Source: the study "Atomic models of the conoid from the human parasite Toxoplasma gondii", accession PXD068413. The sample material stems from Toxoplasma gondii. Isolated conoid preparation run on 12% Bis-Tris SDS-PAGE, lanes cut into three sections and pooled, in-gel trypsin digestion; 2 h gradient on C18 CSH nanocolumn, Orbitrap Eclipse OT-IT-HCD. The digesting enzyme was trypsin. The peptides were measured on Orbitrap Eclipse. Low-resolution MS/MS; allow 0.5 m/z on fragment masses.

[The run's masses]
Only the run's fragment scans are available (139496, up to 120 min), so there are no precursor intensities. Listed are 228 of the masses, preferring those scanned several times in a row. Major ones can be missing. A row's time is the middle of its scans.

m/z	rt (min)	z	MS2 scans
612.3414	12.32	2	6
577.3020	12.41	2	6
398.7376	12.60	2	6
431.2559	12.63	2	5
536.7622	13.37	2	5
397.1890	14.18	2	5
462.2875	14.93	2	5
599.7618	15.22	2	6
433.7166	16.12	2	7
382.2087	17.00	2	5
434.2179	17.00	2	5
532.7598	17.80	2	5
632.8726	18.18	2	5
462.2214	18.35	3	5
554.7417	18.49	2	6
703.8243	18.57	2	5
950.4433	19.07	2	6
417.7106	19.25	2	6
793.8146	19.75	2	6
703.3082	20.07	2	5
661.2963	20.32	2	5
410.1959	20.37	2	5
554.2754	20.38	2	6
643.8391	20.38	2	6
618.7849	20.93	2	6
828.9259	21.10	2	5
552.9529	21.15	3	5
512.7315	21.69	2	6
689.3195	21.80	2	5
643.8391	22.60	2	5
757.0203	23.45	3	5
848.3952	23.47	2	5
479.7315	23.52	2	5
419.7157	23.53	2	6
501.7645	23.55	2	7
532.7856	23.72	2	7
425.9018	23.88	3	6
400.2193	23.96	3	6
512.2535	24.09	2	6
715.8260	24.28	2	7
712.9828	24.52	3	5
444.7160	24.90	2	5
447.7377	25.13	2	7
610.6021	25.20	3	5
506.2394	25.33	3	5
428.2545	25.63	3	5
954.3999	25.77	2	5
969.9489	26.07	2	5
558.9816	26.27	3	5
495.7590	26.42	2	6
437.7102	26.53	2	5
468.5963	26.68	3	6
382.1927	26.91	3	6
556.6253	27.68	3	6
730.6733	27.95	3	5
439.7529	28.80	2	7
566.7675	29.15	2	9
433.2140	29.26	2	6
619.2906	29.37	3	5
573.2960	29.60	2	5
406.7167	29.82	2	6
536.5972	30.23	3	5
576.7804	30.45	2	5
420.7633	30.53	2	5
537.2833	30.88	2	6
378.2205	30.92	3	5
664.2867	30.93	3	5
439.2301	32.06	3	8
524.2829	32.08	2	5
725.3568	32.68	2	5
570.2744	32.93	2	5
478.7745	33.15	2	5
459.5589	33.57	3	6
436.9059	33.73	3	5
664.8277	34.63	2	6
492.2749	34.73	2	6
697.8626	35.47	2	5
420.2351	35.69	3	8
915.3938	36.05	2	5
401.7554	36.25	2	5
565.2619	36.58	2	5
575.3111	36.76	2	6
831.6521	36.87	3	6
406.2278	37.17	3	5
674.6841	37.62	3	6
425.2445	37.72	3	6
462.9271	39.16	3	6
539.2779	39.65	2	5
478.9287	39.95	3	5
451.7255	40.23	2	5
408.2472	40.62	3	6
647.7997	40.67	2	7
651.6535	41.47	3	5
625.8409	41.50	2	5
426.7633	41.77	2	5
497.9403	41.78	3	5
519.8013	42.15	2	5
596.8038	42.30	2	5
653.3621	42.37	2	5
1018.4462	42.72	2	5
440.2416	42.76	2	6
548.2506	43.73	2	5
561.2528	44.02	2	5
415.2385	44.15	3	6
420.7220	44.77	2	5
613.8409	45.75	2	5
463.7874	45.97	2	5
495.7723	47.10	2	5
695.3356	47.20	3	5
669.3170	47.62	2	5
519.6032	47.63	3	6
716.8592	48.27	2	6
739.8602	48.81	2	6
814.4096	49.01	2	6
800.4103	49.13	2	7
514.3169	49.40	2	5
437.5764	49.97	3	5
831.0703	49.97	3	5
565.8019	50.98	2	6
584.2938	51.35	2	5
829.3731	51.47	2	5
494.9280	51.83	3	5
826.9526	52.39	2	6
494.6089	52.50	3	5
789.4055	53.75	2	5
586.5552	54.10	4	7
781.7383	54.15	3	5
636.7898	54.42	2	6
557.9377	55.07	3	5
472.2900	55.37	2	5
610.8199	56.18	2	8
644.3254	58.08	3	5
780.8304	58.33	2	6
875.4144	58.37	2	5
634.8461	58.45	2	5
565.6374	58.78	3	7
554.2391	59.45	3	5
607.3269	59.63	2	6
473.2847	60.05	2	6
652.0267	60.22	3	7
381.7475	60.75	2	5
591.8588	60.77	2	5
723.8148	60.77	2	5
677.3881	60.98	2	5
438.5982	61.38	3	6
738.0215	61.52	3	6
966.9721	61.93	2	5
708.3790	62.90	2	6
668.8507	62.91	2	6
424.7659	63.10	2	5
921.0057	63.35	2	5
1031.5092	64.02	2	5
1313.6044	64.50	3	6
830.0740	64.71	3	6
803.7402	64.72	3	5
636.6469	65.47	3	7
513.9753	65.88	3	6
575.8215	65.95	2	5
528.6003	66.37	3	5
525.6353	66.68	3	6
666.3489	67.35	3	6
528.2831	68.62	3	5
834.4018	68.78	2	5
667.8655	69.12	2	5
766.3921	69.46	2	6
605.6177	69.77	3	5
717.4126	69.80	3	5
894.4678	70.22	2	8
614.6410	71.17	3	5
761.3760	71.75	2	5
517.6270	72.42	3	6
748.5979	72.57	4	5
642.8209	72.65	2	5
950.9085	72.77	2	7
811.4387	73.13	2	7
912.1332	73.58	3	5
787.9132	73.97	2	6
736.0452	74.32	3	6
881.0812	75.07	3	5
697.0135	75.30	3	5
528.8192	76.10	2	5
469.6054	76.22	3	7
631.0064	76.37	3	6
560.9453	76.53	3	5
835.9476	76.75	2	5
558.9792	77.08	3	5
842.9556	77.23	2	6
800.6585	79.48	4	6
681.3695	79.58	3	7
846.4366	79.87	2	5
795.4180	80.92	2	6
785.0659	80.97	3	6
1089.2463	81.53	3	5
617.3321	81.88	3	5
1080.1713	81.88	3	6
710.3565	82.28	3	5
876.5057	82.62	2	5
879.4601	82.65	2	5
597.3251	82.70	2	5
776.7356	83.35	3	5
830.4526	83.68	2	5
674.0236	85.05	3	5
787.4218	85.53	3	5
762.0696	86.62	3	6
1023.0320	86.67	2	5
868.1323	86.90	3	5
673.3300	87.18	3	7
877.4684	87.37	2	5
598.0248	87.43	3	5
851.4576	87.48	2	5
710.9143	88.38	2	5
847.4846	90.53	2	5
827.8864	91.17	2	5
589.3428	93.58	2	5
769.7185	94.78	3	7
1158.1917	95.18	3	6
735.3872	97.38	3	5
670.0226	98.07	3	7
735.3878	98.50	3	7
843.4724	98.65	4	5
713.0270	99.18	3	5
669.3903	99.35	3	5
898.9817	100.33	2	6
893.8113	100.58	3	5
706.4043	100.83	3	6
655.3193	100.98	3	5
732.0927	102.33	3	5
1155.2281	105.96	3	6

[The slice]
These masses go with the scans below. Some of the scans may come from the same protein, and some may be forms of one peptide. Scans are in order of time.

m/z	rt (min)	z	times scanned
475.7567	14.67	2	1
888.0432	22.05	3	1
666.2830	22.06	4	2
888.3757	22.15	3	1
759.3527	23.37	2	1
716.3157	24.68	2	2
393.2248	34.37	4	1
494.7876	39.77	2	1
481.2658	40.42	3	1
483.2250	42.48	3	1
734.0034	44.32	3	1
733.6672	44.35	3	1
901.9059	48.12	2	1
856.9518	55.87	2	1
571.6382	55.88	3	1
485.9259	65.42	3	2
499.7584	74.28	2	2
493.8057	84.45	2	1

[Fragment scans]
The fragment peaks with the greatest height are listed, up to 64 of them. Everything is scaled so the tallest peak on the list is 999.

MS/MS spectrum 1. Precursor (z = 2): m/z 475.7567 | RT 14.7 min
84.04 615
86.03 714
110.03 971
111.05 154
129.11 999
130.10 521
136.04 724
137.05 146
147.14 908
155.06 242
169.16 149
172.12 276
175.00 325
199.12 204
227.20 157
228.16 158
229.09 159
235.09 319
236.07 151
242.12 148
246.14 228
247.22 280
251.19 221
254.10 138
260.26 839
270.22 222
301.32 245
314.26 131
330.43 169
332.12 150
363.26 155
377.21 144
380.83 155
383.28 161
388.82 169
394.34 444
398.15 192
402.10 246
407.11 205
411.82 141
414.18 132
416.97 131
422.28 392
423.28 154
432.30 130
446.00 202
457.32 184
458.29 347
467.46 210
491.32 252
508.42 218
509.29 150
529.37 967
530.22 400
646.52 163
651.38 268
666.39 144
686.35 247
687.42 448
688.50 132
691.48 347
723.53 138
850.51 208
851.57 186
Interpreted peaks:
147.14: y(1) +K
260.26: y(2) +L
432.30: y(4) +GD
529.37: y(5) +P
666.39: y(6) +H
172.12: b(2) +GN
422.28: b(4) +LH
691.48: b(7) +PGD
129.11: y(1)-H2O
155.06: b(2)-NH3
86.03: imm(L/I)
110.03: imm(H)
423.28: b(4) isotope
530.22: y(5) isotope
Rank 1: GNLHPGDLK, probability 0.90
Source protein: tyrosine--tRNA ligase (TGME49_251880, S8GAB5)

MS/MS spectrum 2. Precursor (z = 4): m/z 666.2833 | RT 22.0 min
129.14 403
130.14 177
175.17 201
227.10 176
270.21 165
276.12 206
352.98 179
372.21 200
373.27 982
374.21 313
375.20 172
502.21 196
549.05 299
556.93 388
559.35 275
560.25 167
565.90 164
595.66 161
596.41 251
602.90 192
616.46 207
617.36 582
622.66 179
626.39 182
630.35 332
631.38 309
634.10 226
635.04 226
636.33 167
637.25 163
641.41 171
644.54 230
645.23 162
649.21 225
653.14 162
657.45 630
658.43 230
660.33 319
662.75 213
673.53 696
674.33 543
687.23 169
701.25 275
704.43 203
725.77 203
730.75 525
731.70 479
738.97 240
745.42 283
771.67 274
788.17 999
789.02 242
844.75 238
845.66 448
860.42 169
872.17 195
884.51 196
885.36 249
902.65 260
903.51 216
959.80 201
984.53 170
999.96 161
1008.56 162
Interpreted peaks:
276.12: y(2) +EK
373.27: y(3) +P
559.35: y(5) +SV
630.35: y(6) +A
745.42: y(7) +D
860.42: y(8) +D
502.21: b(4)
617.36: b(5) +D
704.43: b(6) +S
616.46: b(11)^2
730.75: b(13)^2 +DL
788.17: b(14)^2 +D
687.23: b(6)-NH3
129.14: a(1) or y(1)-H2O
374.21: y(3) isotope
Rank 1: RDDDDSGGQERDLDNNDDASVPEK, probability 0.99
Source protein: ATP-dependent metallopeptidase HflB subfamily protein (TGME49_202630, S8F993)

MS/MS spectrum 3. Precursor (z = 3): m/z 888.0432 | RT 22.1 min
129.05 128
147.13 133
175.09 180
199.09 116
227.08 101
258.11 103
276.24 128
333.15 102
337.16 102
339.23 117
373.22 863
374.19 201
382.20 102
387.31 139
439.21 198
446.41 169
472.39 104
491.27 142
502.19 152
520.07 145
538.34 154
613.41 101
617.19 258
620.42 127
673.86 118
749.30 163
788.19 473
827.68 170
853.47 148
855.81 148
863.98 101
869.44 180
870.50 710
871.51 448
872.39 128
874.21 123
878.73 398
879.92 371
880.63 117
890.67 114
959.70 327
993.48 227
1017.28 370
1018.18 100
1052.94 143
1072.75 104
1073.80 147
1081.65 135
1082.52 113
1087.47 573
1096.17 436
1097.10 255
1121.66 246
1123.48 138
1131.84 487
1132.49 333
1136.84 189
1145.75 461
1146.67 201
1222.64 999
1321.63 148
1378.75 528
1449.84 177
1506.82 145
The same neutral mass as scan 2, at another charge and at about the same time. Shared peaks include that scan's b(4), b(5), b(14)^2, y(2) and y(3).
Interpreted peaks:
147.13: y(1) +K
276.24: y(2) +E
373.22: y(3) +P
472.39: y(4) +V
387.31: b(3) +RDD
502.19: b(4) +D
617.19: b(5) +D
538.34: b(10)^2
673.86: b(12)^2 +RD
788.19: b(14)^2 +LD
959.70: b(17)^2 +NND
1017.28: b(18)^2 +D
1096.17: b(20)^2 +AS
1145.75: b(21)^2 +V
258.11: y(2)-H2O
613.41: y(6)-NH3
129.05: a(1) or y(1)-H2O
374.19: y(3) isotope
Rank 1: RDDDDSGGQERDLDNNDDASVPEK, probability 0.99
Source protein: ATP-dependent metallopeptidase HflB subfamily protein (TGME49_202630, S8F993)

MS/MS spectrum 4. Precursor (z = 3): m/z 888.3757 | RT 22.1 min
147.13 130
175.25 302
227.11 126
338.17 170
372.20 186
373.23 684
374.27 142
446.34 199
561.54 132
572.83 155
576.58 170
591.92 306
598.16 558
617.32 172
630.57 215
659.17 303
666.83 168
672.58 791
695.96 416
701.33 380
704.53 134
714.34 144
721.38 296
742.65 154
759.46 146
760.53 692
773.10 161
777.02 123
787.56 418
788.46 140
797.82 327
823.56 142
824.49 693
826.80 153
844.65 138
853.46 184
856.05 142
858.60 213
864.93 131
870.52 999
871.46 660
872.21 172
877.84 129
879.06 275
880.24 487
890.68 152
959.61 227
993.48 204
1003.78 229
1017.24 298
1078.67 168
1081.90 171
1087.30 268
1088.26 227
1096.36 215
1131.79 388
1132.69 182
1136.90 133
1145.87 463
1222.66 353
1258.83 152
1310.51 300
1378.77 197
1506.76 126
Interpreted peaks:
147.13: y(1) +K
373.23: y(3) +PE
630.57: y(6) +ASV
659.17: y(12)^2
759.46: y(21)^3
797.82: y(22)^3 +D
617.32: b(5)
787.56: b(14)^2
844.65: b(15)^2 +N
959.61: b(17)^2 +ND
1017.24: b(18)^2 +D
1096.36: b(20)^2 +AS
1145.87: b(21)^2 +V
1258.83: b(23)^2 +PE
721.38: b(13)-H2O^2 or y(20)^3
374.27: y(3) isotope
Rank 1: RDDDDSGGQERDLDNNDDASVPEK via the M+1 peak, probability 0.80
Source protein: ATP-dependent metallopeptidase HflB subfamily protein (TGME49_202630, S8F993), if the peptide is right

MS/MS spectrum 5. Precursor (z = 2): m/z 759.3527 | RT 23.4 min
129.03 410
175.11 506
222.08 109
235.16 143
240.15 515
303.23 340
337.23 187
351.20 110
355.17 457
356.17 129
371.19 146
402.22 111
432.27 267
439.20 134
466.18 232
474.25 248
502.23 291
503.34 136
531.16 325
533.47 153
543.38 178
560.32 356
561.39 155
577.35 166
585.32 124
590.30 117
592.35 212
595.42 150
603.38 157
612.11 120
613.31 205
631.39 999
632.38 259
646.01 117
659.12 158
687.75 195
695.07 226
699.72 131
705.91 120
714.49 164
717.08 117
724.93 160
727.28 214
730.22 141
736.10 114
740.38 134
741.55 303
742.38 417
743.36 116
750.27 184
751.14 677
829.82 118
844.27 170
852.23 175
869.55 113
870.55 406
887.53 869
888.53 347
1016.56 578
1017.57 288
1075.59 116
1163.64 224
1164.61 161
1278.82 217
Interpreted peaks:
175.11: y(1) +R
303.23: y(2) +Q
432.27: y(3) +E
560.32: y(4) +Q
631.39: y(5) +A
887.53: y(7) +QQ
1016.56: y(8) +E
1163.64: y(9) +F
240.15: b(2) +(pyro)-QK
355.17: b(3) +D
502.23: b(4) +F
337.23: b(3)-H2O
613.31: b(5)-H2O
474.25: a(4)
603.38: a(5)
742.38: b(6)-NH3 or y(6)-NH3
750.27: precursor-H2O^2
356.17: b(3) isotope
561.39: y(4) isotope
632.38: y(5) isotope
888.53: y(7) isotope
1017.57: y(8) isotope
1164.61: y(9) isotope
Rank 1: (pyro)-QKDFEQQAQEQR, probability 0.99
Source protein: Eukaryotic initiation factor-3 subunit 10, putative (TGME49_201680, S8GP08)

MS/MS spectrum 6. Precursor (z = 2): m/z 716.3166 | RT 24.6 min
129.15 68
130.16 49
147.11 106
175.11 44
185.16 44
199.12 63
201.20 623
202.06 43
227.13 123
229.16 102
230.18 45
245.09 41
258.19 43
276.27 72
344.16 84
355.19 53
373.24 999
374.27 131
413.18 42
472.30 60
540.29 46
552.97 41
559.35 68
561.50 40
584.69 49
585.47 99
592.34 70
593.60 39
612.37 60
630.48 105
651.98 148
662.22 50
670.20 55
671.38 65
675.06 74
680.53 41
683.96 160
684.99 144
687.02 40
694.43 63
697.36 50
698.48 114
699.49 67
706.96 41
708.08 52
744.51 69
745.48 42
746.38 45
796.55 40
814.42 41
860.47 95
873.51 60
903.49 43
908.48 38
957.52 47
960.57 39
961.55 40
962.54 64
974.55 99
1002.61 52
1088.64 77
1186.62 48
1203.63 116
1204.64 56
Compared with scan 2, the neutral mass is about 1230.49 Da lighter. Recurring here: that scan's y(2), y(3), y(5), y(6) and y(8).
Interpreted peaks:
147.11: y(1) +K
276.27: y(2) +E
373.24: y(3) +P
472.30: y(4) +V
559.35: y(5) +S
630.48: y(6) +A
860.47: y(8) +DD
974.55: y(9) +N
1088.64: y(10) +N
1203.63: y(11) +D
229.16: b(2) +DL
344.16: b(3) +D
873.51: b(8)
129.15: y(1)-H2O
258.19: y(2)-H2O
355.19: y(3)-H2O
612.37: y(6)-H2O
957.52: y(9)-NH3
1186.62: y(11)-NH3
670.20: b(6)-NH3
201.20: a(2)
374.27: y(3) isotope
1204.64: y(11) isotope
Rank 1: DLDNNDDASVPEK, probability 0.99
Source protein: ATP-dependent metallopeptidase HflB subfamily protein (TGME49_202630, S8F993)

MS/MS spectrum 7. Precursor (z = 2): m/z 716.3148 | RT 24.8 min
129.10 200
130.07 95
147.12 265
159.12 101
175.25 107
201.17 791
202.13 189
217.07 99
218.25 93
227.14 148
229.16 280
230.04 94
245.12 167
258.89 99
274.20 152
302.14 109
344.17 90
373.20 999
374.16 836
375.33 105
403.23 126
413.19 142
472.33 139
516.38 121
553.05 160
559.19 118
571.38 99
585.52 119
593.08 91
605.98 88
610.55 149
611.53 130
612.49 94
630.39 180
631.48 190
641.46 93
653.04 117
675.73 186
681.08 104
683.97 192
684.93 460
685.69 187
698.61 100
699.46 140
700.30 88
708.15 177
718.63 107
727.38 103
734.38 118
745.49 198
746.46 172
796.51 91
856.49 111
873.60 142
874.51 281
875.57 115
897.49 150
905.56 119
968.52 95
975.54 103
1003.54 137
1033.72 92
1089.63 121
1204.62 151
Same precursor as scan 6 and at about the same time. Shared peaks include that scan's b(2), b(3), y(1), y(3), y(4) and y(6).
Interpreted peaks:
147.12: y(1) +K
373.20: y(3) +PE
472.33: y(4) +V
630.39: y(6) +AS
745.49: y(7) +D
229.16: b(2) +DL
344.17: b(3) +D
129.10: y(1)-H2O
727.38: y(7)-H2O
201.17: a(2)
Rank 1: DLDNNDDASVPEK, probability 0.99
Source protein: ATP-dependent metallopeptidase HflB subfamily protein (TGME49_202630, S8F993)

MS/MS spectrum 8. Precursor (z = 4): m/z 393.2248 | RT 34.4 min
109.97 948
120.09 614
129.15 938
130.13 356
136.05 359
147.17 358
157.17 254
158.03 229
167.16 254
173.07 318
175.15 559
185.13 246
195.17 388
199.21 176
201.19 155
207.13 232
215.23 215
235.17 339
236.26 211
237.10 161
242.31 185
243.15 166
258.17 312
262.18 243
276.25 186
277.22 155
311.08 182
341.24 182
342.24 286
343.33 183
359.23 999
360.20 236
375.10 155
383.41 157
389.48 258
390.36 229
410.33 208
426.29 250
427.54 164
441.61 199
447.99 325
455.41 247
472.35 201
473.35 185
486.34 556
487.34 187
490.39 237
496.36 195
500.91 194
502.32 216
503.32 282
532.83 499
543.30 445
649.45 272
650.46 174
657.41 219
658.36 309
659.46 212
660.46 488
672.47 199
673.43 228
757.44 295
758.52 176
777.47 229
Interpreted peaks:
175.15: y(1) +R
262.18: y(2) +S
359.23: y(3) +P
472.35: y(4) +L
660.46: y(6) +ST
242.31: b(2) +KL
490.39: b(4) +TM(ox)
157.17: y(1)-H2O
341.24: y(3)-H2O
342.24: y(3)-NH3
109.97: imm(H)
360.20: y(3) isotope
Rank 1: KLTM(ox)LLGHSTLPSR, probability 0.99
Source protein: Eukaryotic initiation factor-3 subunit 10, putative (TGME49_201680, S8GP08)

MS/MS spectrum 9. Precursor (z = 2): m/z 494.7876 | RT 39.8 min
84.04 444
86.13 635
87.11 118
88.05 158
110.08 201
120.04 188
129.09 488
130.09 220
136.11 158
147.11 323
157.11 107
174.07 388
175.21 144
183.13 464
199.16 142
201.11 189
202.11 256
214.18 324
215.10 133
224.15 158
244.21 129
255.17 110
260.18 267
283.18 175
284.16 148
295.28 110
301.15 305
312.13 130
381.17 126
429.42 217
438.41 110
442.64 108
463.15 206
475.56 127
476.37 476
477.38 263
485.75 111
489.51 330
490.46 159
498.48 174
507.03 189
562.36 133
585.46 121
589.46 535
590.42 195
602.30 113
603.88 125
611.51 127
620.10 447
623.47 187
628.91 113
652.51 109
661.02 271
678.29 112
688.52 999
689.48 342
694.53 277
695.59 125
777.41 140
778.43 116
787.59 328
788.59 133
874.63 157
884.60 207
Interpreted peaks:
147.11: y(1) +K
260.18: y(2) +L
476.37: y(4) +SE
589.46: y(5) +L
295.28: y(5)^2
688.52: y(6) +V
787.59: y(7) +V
874.63: y(8) +S
202.11: b(2) +NS
301.15: b(3) +V
129.09: y(1)-H2O
283.18: b(3)-H2O
174.07: a(2)
485.75: precursor-H2O^2
86.13: imm(L/I)
590.42: y(5) isotope
689.48: y(6) isotope
788.59: y(7) isotope
Rank 1: NSVVLSELK, probability 0.99
Source protein: Calmodulin (TGME49_271750, S8GJ40)

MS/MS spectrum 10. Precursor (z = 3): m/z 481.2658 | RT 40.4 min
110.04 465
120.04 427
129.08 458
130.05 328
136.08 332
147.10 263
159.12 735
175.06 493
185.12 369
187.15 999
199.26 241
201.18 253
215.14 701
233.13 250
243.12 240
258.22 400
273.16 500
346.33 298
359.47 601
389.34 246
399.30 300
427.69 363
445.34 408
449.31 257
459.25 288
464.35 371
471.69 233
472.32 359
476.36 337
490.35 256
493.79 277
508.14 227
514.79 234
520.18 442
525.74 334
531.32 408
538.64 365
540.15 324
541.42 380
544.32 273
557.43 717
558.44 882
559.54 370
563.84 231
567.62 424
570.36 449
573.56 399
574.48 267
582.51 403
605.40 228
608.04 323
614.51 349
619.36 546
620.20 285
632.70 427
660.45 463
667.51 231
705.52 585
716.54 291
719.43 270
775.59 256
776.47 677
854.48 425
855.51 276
Compared with scan 8, the neutral mass is about 128.09 Da lighter. The peaks in common include that scan's y(1), y(3), y(4) and y(6).
Interpreted peaks:
175.06: y(1) +R
359.47: y(3) +PS
472.32: y(4) +L
573.56: y(5) +T
660.45: y(6) +S
399.30: y(7)^2 +H
854.48: y(8) +G
427.69: y(8)^2
614.51: y(11)^2 +M(ox)LL
215.14: b(2) +LT
605.40: y(11)-H2O^2
187.15: a(2)
110.04: imm(H)
855.51: y(8) isotope
Rank 1: LTM(ox)LLGHSTLPSR, probability 0.99
Source protein: Eukaryotic initiation factor-3 subunit 10, putative (TGME49_201680, S8GP08)

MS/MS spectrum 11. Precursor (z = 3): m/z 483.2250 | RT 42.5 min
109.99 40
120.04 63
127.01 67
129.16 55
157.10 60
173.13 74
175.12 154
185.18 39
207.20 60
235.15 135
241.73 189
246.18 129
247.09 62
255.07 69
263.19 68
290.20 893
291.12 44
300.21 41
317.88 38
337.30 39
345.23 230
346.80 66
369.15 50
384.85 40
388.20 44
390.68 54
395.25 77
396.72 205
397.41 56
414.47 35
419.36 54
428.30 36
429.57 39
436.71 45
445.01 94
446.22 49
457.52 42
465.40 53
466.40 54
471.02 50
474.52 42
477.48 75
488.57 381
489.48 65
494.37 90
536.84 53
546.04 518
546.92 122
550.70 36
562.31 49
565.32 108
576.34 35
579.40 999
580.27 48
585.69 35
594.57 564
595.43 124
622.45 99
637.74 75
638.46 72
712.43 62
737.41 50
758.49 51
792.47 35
Interpreted peaks: nothing assigned
Rank 1: unassigned

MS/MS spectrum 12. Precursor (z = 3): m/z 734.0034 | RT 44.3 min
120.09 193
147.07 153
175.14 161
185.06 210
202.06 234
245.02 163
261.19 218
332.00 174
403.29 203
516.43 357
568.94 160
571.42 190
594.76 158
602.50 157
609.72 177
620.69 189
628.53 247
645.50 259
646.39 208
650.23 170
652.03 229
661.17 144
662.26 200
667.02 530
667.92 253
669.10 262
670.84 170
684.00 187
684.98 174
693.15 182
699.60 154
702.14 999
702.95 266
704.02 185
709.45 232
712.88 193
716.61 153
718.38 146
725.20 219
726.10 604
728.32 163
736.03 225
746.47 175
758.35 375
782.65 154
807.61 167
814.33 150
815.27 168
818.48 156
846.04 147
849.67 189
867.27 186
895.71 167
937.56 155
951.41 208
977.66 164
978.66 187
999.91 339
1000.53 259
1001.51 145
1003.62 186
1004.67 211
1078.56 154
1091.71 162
Interpreted peaks:
147.07: y(1) +K
516.43: y(4) +VNR
645.50: y(5) +E
746.47: y(6) +T
1091.71: y(9) +DTE
999.91: y(17)^2
667.02: y(17)^3
202.06: b(2) +SN
185.06: b(2)-NH3
814.33: y(13)^2 or b(8)-H2O
120.09: imm(F)
Rank 1: SNPDSAIFM(ox)EDTETEVNRK via the M+1 peak, probability 0.99
Source protein: tyrosine--tRNA ligase (TGME49_251880, S8GAB5)

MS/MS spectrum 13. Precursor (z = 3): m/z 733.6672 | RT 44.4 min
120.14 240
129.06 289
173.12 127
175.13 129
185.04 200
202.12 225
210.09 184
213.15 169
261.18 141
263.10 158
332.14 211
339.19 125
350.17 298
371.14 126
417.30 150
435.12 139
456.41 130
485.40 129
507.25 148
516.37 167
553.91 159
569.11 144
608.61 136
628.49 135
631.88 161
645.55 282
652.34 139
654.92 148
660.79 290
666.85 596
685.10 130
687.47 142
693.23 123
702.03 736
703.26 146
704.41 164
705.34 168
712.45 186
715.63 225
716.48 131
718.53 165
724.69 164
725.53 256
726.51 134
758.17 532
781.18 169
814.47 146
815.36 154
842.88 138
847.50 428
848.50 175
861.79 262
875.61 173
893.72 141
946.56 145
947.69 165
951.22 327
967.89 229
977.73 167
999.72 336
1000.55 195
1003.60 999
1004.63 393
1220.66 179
Interpreted peaks:
417.30: y(3) +NRK
516.37: y(4) +V
645.55: y(5) +E
875.61: y(7) +ET
1220.66: y(10) +EDT
758.17: y(12)^2 +FM(ox)
893.72: y(15)^2 +SAI
951.22: y(16)^2 +D
999.72: y(17)^2 +P
666.85: y(17)^3
202.12: b(2) +SN
185.04: b(2)-NH3
815.36: b(8)-NH3
718.53: b(13)-H2O^2
628.49: y(5)-NH3 or y(16)-H2O^3
814.47: y(13)^2 or b(8)-H2O
120.14: imm(F)
Rank 1: SNPDSAIFM(ox)EDTETEVNRK, probability 0.99
Source protein: tyrosine--tRNA ligase (TGME49_251880, S8GAB5)

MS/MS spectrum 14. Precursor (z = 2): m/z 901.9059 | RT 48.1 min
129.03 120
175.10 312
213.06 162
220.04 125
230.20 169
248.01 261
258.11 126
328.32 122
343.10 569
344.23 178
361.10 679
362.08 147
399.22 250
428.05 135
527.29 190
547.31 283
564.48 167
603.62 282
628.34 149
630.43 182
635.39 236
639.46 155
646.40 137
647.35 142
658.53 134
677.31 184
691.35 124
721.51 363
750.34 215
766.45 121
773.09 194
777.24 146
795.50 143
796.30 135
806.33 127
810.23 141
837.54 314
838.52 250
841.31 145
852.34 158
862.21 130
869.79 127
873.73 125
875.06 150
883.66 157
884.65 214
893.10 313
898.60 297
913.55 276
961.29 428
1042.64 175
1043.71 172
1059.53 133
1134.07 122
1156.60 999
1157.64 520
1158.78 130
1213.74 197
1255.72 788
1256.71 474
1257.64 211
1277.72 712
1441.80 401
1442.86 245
Interpreted peaks: nothing assigned
Rank 1: no confident match

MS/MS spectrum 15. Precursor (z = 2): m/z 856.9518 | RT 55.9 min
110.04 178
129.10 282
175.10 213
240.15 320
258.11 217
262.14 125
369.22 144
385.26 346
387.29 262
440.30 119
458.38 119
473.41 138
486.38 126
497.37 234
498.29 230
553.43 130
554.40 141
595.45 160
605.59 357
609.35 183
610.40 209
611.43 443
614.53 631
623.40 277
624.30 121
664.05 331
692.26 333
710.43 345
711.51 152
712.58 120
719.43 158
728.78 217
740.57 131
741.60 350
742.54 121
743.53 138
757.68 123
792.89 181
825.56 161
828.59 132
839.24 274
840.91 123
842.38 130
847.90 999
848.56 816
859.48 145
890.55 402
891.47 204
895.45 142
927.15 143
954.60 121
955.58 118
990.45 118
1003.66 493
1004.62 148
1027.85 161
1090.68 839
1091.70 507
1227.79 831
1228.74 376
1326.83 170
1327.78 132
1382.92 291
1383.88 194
Interpreted peaks:
175.10: y(1) +R
262.14: y(2) +S
890.55: y(7)
1003.66: y(8) +L
1090.68: y(9) +S
1227.79: y(10) +H
614.53: y(10)^2
1326.83: y(11) +V
664.05: y(11)^2
258.11: b(2) +EK
387.29: b(3) +E
486.38: b(4) +V
623.40: b(5) +H
710.43: b(6) +S
240.15: b(2)-H2O
369.22: b(3)-H2O
458.38: a(4)
595.45: a(5)
847.90: precursor-H2O^2
110.04: imm(H)
624.30: b(5) isotope
711.51: b(6) isotope
891.47: y(7) isotope
1004.62: y(8) isotope
1091.70: y(9) isotope
1228.74: y(10) isotope
1327.78: y(11) isotope
Rank 1: EKEVHSLC(cam)ELLISR, probability 0.99
Source protein: ATP-dependent metallopeptidase HflB subfamily protein (TGME49_202630, S8F993)

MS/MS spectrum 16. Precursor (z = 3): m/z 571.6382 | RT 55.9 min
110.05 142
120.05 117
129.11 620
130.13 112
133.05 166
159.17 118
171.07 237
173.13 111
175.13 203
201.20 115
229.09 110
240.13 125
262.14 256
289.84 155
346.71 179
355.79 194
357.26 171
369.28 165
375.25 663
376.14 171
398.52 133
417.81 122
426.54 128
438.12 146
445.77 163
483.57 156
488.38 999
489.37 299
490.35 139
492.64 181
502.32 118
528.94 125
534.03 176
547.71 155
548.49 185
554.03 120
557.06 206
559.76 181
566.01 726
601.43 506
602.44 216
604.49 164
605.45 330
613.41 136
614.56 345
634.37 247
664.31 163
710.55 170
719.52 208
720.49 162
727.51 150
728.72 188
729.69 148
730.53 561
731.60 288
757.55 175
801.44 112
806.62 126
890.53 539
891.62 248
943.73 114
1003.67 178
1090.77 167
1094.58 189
Same neutral mass as scan 15, at another charge and at about the same time. The peaks in common include that scan's y(1), y(2), y(7), y(8) and y(10)^2.
Interpreted peaks:
175.13: y(1) +R
262.14: y(2) +S
375.25: y(3) +I
488.38: y(4) +L
601.43: y(5) +L
730.53: y(6) +E
890.53: y(7) +C(cam)
445.77: y(7)^2
1003.67: y(8) +L
502.32: y(8)^2
614.56: y(10)^2 +HS
728.72: y(12)^2 +EV
355.79: b(6)^2
557.06: b(9)^2 +LC(cam)E
613.41: b(10)^2 +L
357.26: y(3)-H2O
240.13: b(2)-H2O
604.49: b(10)-H2O^2
566.01: precursor-H2O^3
110.05: imm(H)
376.14: y(3) isotope
489.37: y(4) isotope
602.44: y(5) isotope
731.60: y(6) isotope
891.62: y(7) isotope
Rank 1: EKEVHSLC(cam)ELLISR, probability 0.99
Source protein: ATP-dependent metallopeptidase HflB subfamily protein (TGME49_202630, S8F993)

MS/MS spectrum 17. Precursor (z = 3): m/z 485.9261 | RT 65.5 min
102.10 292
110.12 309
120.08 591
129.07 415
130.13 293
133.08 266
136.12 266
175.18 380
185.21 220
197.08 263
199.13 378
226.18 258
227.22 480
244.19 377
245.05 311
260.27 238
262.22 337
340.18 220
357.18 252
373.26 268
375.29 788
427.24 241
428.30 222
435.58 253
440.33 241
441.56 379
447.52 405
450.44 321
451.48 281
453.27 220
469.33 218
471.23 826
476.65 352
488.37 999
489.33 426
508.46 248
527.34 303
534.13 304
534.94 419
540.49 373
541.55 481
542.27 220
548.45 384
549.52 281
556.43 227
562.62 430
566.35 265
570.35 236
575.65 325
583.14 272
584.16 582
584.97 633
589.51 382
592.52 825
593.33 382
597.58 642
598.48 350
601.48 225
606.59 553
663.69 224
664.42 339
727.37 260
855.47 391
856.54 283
Relative to scan 15, the neutral mass is about 257.13 Da lighter. The peaks in common include that scan's y(1) and y(2). Moved by the same mass: scan 15's b(6) to 453.27 (b(4) here).
Interpreted peaks:
175.18: y(1) +R
262.22: y(2) +S
375.29: y(3) +I
488.37: y(4) +L
601.48: y(5) +L
453.27: b(4)
227.22: b(4)^2
566.35: b(5) +L
855.47: b(7) +C(cam)E
541.55: b(9)^2 +LL
102.10: a(1)
110.12: imm(H)
489.33: y(4) isotope
Rank 1: EVHSLC(cam)ELLISR, probability 0.99
Source protein: ATP-dependent metallopeptidase HflB subfamily protein (TGME49_202630, S8F993)

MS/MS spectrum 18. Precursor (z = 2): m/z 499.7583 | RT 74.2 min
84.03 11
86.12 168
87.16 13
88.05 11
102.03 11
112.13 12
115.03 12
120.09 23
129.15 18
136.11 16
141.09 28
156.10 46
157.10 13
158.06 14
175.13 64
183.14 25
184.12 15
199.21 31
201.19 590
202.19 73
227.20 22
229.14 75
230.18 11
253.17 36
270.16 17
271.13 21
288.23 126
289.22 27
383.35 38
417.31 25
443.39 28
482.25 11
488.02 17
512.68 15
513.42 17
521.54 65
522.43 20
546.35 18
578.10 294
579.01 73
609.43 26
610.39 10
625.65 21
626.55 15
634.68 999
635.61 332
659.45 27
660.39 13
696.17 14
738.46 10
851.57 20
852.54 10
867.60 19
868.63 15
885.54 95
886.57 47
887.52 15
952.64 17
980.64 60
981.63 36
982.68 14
Interpreted peaks: nothing assigned
Rank 1: unidentified

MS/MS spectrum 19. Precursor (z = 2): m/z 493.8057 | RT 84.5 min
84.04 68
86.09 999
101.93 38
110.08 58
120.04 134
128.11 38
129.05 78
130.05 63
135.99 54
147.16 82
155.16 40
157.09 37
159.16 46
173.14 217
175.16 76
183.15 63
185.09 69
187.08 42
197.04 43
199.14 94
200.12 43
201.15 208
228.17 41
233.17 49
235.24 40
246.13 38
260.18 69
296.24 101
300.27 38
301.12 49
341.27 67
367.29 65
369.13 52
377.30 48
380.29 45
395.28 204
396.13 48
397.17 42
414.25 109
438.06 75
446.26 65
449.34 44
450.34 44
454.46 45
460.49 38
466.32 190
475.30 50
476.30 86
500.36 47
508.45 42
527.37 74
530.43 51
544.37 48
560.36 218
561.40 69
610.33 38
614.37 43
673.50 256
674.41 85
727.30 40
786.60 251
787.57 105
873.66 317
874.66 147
Interpreted peaks:
147.16: y(1) +K
260.18: y(2) +L
446.26: y(3) +W
560.36: y(4) +N
673.50: y(5) +I
786.60: y(6) +L
873.66: y(7) +S
201.15: b(2) +LS
129.05: y(1)-H2O
183.15: b(2)-H2O
296.24: b(3)-H2O
173.14: a(2)
159.16: imm(W)
561.40: y(4) isotope
674.41: y(5) isotope
787.57: y(6) isotope
874.66: y(7) isotope
Rank 1: LSLINWLK, probability 0.99
Source protein: Q-cell neuroblast polarization protein (TGME49_280400, A0A125YSP7)

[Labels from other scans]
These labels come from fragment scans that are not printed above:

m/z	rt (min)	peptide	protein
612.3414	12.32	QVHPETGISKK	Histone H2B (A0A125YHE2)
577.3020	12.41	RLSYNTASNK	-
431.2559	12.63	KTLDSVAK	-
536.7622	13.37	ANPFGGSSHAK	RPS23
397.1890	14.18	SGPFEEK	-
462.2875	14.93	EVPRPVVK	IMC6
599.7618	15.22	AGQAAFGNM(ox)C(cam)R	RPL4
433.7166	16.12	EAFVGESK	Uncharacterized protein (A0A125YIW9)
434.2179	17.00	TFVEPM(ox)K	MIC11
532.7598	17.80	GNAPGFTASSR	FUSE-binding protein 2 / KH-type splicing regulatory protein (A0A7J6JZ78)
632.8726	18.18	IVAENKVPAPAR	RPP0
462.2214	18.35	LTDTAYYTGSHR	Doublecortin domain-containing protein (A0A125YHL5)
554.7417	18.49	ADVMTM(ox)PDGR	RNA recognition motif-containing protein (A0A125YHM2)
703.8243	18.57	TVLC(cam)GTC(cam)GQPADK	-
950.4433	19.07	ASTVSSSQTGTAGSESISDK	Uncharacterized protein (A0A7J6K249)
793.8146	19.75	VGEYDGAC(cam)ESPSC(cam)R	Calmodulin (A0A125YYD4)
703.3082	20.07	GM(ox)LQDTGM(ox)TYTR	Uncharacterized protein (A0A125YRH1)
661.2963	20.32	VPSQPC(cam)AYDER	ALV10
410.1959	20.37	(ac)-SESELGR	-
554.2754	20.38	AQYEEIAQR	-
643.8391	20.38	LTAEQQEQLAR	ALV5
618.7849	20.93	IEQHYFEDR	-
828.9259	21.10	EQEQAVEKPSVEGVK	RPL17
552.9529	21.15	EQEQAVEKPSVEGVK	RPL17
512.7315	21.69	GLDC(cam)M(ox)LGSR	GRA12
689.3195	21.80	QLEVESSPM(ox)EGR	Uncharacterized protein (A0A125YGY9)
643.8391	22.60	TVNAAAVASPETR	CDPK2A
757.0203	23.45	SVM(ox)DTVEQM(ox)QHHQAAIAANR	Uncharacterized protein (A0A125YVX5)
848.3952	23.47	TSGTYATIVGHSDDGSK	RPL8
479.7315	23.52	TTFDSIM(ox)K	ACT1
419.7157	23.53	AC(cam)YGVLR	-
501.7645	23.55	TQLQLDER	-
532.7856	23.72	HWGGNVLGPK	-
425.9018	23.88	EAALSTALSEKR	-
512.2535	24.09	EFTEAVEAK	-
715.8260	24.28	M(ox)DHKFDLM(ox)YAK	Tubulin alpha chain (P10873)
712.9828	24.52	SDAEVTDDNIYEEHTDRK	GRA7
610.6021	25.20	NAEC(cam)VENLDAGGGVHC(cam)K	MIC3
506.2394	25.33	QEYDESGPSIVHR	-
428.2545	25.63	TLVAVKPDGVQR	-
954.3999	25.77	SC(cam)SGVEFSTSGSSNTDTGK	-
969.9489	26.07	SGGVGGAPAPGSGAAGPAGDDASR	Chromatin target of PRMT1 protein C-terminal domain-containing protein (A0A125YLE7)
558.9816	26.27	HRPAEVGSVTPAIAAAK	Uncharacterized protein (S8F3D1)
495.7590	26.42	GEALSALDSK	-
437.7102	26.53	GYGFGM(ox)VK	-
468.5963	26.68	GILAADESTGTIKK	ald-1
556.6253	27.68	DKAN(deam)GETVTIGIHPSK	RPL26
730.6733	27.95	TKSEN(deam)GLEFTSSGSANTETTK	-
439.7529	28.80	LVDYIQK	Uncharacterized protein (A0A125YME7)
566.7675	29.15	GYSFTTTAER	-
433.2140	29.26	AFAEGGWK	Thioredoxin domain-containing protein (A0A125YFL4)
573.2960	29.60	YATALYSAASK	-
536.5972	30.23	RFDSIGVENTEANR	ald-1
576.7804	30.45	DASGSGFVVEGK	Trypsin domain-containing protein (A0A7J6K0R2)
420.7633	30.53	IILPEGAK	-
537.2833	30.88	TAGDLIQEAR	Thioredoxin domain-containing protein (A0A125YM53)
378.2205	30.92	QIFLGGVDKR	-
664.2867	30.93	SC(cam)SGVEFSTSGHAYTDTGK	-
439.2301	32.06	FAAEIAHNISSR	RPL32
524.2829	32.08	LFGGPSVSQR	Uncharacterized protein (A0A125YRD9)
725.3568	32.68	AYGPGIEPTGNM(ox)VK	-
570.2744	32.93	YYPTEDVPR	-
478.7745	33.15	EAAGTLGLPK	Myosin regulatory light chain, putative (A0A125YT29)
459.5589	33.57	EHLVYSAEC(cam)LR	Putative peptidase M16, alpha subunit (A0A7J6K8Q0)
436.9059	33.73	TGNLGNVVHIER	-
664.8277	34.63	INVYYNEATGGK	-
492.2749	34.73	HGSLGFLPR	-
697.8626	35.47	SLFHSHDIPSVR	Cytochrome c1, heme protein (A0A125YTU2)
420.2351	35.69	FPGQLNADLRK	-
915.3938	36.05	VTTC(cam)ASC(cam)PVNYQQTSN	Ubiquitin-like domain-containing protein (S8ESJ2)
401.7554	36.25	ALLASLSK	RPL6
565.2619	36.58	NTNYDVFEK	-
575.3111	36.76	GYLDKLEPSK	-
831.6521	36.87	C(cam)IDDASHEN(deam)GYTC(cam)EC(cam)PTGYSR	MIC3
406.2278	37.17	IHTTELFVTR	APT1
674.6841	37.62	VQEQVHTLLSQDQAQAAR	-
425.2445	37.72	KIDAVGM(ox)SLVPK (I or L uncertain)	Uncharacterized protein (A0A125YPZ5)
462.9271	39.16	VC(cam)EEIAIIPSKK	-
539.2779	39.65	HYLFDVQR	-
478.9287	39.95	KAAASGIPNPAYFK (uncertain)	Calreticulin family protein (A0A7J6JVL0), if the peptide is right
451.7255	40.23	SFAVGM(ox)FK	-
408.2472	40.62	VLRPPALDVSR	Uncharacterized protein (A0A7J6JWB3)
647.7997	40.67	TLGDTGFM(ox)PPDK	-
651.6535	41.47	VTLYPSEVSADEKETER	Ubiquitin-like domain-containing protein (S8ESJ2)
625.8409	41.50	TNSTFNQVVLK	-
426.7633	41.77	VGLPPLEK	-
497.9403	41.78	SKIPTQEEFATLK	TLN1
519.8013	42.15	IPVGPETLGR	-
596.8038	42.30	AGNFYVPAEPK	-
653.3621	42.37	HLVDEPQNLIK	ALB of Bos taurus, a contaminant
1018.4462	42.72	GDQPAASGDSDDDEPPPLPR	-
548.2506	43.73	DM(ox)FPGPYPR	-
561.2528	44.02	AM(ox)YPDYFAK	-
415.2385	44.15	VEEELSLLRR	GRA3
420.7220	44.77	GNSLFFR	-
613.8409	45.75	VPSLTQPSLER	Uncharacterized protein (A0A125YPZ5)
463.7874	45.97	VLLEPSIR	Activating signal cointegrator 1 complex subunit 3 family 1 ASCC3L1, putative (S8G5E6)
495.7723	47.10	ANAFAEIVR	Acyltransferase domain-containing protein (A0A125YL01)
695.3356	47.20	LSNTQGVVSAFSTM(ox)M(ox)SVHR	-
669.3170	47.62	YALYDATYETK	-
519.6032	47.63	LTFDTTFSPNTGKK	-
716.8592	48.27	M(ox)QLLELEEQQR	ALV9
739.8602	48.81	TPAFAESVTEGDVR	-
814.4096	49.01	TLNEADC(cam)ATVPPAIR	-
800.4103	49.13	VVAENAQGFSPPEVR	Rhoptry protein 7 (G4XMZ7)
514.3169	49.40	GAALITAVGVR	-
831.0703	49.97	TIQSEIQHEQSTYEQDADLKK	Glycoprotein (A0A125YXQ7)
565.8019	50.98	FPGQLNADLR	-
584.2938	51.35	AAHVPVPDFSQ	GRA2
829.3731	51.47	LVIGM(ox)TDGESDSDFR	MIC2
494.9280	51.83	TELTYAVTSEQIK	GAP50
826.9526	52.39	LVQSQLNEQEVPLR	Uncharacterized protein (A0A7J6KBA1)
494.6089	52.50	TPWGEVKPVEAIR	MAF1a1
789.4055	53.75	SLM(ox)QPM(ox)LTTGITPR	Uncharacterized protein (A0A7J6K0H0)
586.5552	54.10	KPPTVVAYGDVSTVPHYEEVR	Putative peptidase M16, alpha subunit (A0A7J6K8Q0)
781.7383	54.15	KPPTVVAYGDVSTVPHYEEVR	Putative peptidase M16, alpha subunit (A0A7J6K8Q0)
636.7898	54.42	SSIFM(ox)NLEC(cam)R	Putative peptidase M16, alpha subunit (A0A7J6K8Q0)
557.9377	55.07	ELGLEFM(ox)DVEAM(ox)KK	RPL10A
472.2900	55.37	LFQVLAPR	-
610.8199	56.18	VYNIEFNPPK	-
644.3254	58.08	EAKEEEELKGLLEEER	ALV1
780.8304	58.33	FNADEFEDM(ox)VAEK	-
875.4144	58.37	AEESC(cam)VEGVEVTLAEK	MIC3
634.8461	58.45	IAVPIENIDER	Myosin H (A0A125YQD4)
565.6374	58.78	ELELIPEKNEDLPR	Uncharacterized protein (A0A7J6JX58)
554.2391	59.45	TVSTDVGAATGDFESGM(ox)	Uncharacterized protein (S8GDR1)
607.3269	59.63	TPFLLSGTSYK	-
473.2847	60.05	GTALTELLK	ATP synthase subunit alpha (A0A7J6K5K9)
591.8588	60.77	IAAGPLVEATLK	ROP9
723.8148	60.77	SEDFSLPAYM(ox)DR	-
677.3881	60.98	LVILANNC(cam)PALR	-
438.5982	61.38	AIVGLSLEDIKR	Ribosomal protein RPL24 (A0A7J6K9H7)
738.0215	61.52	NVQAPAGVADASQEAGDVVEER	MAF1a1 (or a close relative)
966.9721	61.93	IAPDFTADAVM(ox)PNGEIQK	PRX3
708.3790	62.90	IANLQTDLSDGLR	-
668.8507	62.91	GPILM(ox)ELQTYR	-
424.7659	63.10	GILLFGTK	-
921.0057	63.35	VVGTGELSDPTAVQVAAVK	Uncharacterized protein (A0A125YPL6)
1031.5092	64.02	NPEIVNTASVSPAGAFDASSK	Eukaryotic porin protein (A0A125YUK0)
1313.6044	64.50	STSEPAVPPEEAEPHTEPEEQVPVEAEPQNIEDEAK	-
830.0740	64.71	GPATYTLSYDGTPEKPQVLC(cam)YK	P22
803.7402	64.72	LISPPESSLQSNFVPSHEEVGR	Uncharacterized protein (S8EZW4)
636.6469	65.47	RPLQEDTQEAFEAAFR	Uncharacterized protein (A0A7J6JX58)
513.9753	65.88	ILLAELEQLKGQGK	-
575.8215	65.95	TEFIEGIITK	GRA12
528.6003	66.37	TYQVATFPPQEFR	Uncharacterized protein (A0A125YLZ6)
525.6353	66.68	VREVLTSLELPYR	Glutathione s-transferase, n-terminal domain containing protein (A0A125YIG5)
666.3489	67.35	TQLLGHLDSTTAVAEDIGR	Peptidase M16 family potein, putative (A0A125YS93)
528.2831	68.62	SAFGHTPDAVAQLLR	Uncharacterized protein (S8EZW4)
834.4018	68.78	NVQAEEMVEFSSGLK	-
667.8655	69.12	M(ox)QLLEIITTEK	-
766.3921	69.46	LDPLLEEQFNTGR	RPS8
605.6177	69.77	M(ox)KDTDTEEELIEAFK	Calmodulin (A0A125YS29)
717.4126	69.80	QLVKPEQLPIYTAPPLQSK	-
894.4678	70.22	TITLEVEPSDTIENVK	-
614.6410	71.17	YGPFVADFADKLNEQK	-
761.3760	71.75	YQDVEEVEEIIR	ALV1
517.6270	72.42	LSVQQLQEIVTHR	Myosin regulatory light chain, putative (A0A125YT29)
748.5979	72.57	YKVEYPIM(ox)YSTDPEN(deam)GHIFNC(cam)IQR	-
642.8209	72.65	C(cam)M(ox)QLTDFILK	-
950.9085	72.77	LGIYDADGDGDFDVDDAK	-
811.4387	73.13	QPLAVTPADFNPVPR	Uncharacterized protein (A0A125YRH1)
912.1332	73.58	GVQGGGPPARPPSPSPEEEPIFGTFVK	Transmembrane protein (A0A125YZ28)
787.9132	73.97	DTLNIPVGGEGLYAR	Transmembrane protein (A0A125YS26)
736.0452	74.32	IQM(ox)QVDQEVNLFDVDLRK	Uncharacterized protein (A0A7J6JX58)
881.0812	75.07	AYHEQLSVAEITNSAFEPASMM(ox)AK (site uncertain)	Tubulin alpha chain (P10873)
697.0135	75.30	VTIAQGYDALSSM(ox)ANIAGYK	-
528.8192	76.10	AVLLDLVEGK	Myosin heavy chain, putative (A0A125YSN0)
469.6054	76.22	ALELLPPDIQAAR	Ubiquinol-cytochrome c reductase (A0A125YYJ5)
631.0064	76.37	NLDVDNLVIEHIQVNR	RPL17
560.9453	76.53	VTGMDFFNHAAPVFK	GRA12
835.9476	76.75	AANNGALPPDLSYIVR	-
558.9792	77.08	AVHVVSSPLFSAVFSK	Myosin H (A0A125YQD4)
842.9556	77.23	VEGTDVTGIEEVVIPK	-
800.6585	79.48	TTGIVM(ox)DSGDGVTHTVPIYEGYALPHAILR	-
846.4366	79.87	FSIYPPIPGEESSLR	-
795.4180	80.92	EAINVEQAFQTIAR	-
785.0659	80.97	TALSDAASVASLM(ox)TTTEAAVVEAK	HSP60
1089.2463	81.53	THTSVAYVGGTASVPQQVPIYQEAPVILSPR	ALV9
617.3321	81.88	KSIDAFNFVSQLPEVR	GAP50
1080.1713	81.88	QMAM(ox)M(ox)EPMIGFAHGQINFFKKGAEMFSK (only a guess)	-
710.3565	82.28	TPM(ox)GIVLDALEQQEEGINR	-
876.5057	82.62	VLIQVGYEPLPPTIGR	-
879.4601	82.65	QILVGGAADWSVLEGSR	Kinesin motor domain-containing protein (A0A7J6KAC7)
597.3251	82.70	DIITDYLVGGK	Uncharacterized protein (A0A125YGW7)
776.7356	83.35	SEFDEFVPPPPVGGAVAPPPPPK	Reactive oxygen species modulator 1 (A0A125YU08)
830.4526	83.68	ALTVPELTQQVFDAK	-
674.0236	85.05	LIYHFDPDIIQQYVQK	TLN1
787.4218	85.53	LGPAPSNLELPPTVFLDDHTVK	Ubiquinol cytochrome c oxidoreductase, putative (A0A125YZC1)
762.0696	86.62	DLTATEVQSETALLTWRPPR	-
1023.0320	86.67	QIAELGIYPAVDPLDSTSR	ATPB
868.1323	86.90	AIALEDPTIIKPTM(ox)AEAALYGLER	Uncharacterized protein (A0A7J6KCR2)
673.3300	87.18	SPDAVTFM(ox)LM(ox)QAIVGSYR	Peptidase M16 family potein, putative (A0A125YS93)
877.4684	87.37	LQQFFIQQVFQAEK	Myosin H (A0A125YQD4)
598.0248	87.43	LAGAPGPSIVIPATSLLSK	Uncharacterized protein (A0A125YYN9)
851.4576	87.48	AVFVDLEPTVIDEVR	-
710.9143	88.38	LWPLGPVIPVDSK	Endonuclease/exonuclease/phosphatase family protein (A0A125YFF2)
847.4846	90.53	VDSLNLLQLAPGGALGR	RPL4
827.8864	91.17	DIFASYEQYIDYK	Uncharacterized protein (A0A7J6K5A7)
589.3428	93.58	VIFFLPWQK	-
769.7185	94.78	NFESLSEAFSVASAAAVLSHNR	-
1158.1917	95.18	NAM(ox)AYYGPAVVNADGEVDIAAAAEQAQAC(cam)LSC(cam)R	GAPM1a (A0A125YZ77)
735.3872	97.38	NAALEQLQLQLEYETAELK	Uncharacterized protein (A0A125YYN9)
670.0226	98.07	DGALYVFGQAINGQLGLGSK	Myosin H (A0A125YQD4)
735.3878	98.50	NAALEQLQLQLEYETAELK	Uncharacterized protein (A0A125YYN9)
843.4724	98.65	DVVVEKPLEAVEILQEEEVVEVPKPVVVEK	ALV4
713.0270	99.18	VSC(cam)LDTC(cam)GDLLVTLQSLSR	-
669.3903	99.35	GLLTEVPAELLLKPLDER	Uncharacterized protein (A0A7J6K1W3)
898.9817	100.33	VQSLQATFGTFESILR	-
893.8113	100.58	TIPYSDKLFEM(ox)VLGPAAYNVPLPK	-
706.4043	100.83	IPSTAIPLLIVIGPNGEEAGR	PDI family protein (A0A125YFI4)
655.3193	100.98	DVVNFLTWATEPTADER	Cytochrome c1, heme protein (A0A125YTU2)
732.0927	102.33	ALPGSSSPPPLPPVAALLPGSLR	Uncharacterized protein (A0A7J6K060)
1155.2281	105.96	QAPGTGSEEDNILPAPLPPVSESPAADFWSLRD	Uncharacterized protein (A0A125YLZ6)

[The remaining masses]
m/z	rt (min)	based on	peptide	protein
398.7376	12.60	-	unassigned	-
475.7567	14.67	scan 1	GNLHPGDLK	tyrosine--tRNA ligase (S8GAB5)
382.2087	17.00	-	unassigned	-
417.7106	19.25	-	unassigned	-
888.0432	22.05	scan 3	RDDDDSGGQERDLDNNDDASVPEK	ATP-dependent metallopeptidase HflB subfamily protein (S8F993)
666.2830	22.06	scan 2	RDDDDSGGQERDLDNNDDASVPEK	ATP-dependent metallopeptidase HflB subfamily protein (S8F993)
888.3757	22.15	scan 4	RDDDDSGGQERDLDNNDDASVPEK via the M+1 peak (uncertain)	ATP-dependent metallopeptidase HflB subfamily protein (S8F993), if the peptide is right
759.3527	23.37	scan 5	(pyro)-QKDFEQQAQEQR	Eukaryotic initiation factor-3 subunit 10, putative (S8GP08)
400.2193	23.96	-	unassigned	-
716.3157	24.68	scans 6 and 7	DLDNNDDASVPEK	ATP-dependent metallopeptidase HflB subfamily protein (S8F993)
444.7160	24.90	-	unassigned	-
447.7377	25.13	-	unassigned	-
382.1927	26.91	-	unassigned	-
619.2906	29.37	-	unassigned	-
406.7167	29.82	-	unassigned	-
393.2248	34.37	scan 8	KLTM(ox)LLGHSTLPSR	Eukaryotic initiation factor-3 subunit 10, putative (S8GP08)
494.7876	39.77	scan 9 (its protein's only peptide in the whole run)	NSVVLSELK	Calmodulin (S8GJ40) (rests on one peptide)
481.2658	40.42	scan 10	LTM(ox)LLGHSTLPSR	Eukaryotic initiation factor-3 subunit 10, putative (S8GP08)
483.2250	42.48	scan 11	unassigned	-
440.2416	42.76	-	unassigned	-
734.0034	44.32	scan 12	SNPDSAIFM(ox)EDTETEVNRK via the M+1 peak	tyrosine--tRNA ligase (S8GAB5)
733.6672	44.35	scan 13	SNPDSAIFM(ox)EDTETEVNRK	tyrosine--tRNA ligase (S8GAB5)
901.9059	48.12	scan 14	unassigned	-
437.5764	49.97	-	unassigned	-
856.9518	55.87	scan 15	EKEVHSLC(cam)ELLISR	ATP-dependent metallopeptidase HflB subfamily protein (S8F993)
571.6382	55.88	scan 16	EKEVHSLC(cam)ELLISR	ATP-dependent metallopeptidase HflB subfamily protein (S8F993)
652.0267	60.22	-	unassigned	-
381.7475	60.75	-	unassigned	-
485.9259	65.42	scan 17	EVHSLC(cam)ELLISR	ATP-dependent metallopeptidase HflB subfamily protein (S8F993)
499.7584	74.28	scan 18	unassigned	-
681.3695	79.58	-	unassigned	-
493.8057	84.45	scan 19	LSLINWLK	Q-cell neuroblast polarization protein (A0A125YSP7)

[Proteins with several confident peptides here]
- Scans 1, 12 and 13: 2 peptides of tyrosine--tRNA ligase (TGME49_251880, S8GAB5). These scans cover residues 418-436 and 494-502 of its 540 residues.
- Scans 2, 3, 6, 7, 15, 16 and 17: 4 peptides of ATP-dependent metallopeptidase HflB subfamily protein (TGME49_202630, S8F993). These scans cover residues 1055-1068 and 1133-1156 of its 1188 residues. Scan 4 may belong here too.
- Scans 5, 8 and 10: 3 peptides of Eukaryotic initiation factor-3 subunit 10, putative (TGME49_201680, S8GP08). These scans cover residues 384-397 and 808-819 of its 1033 residues.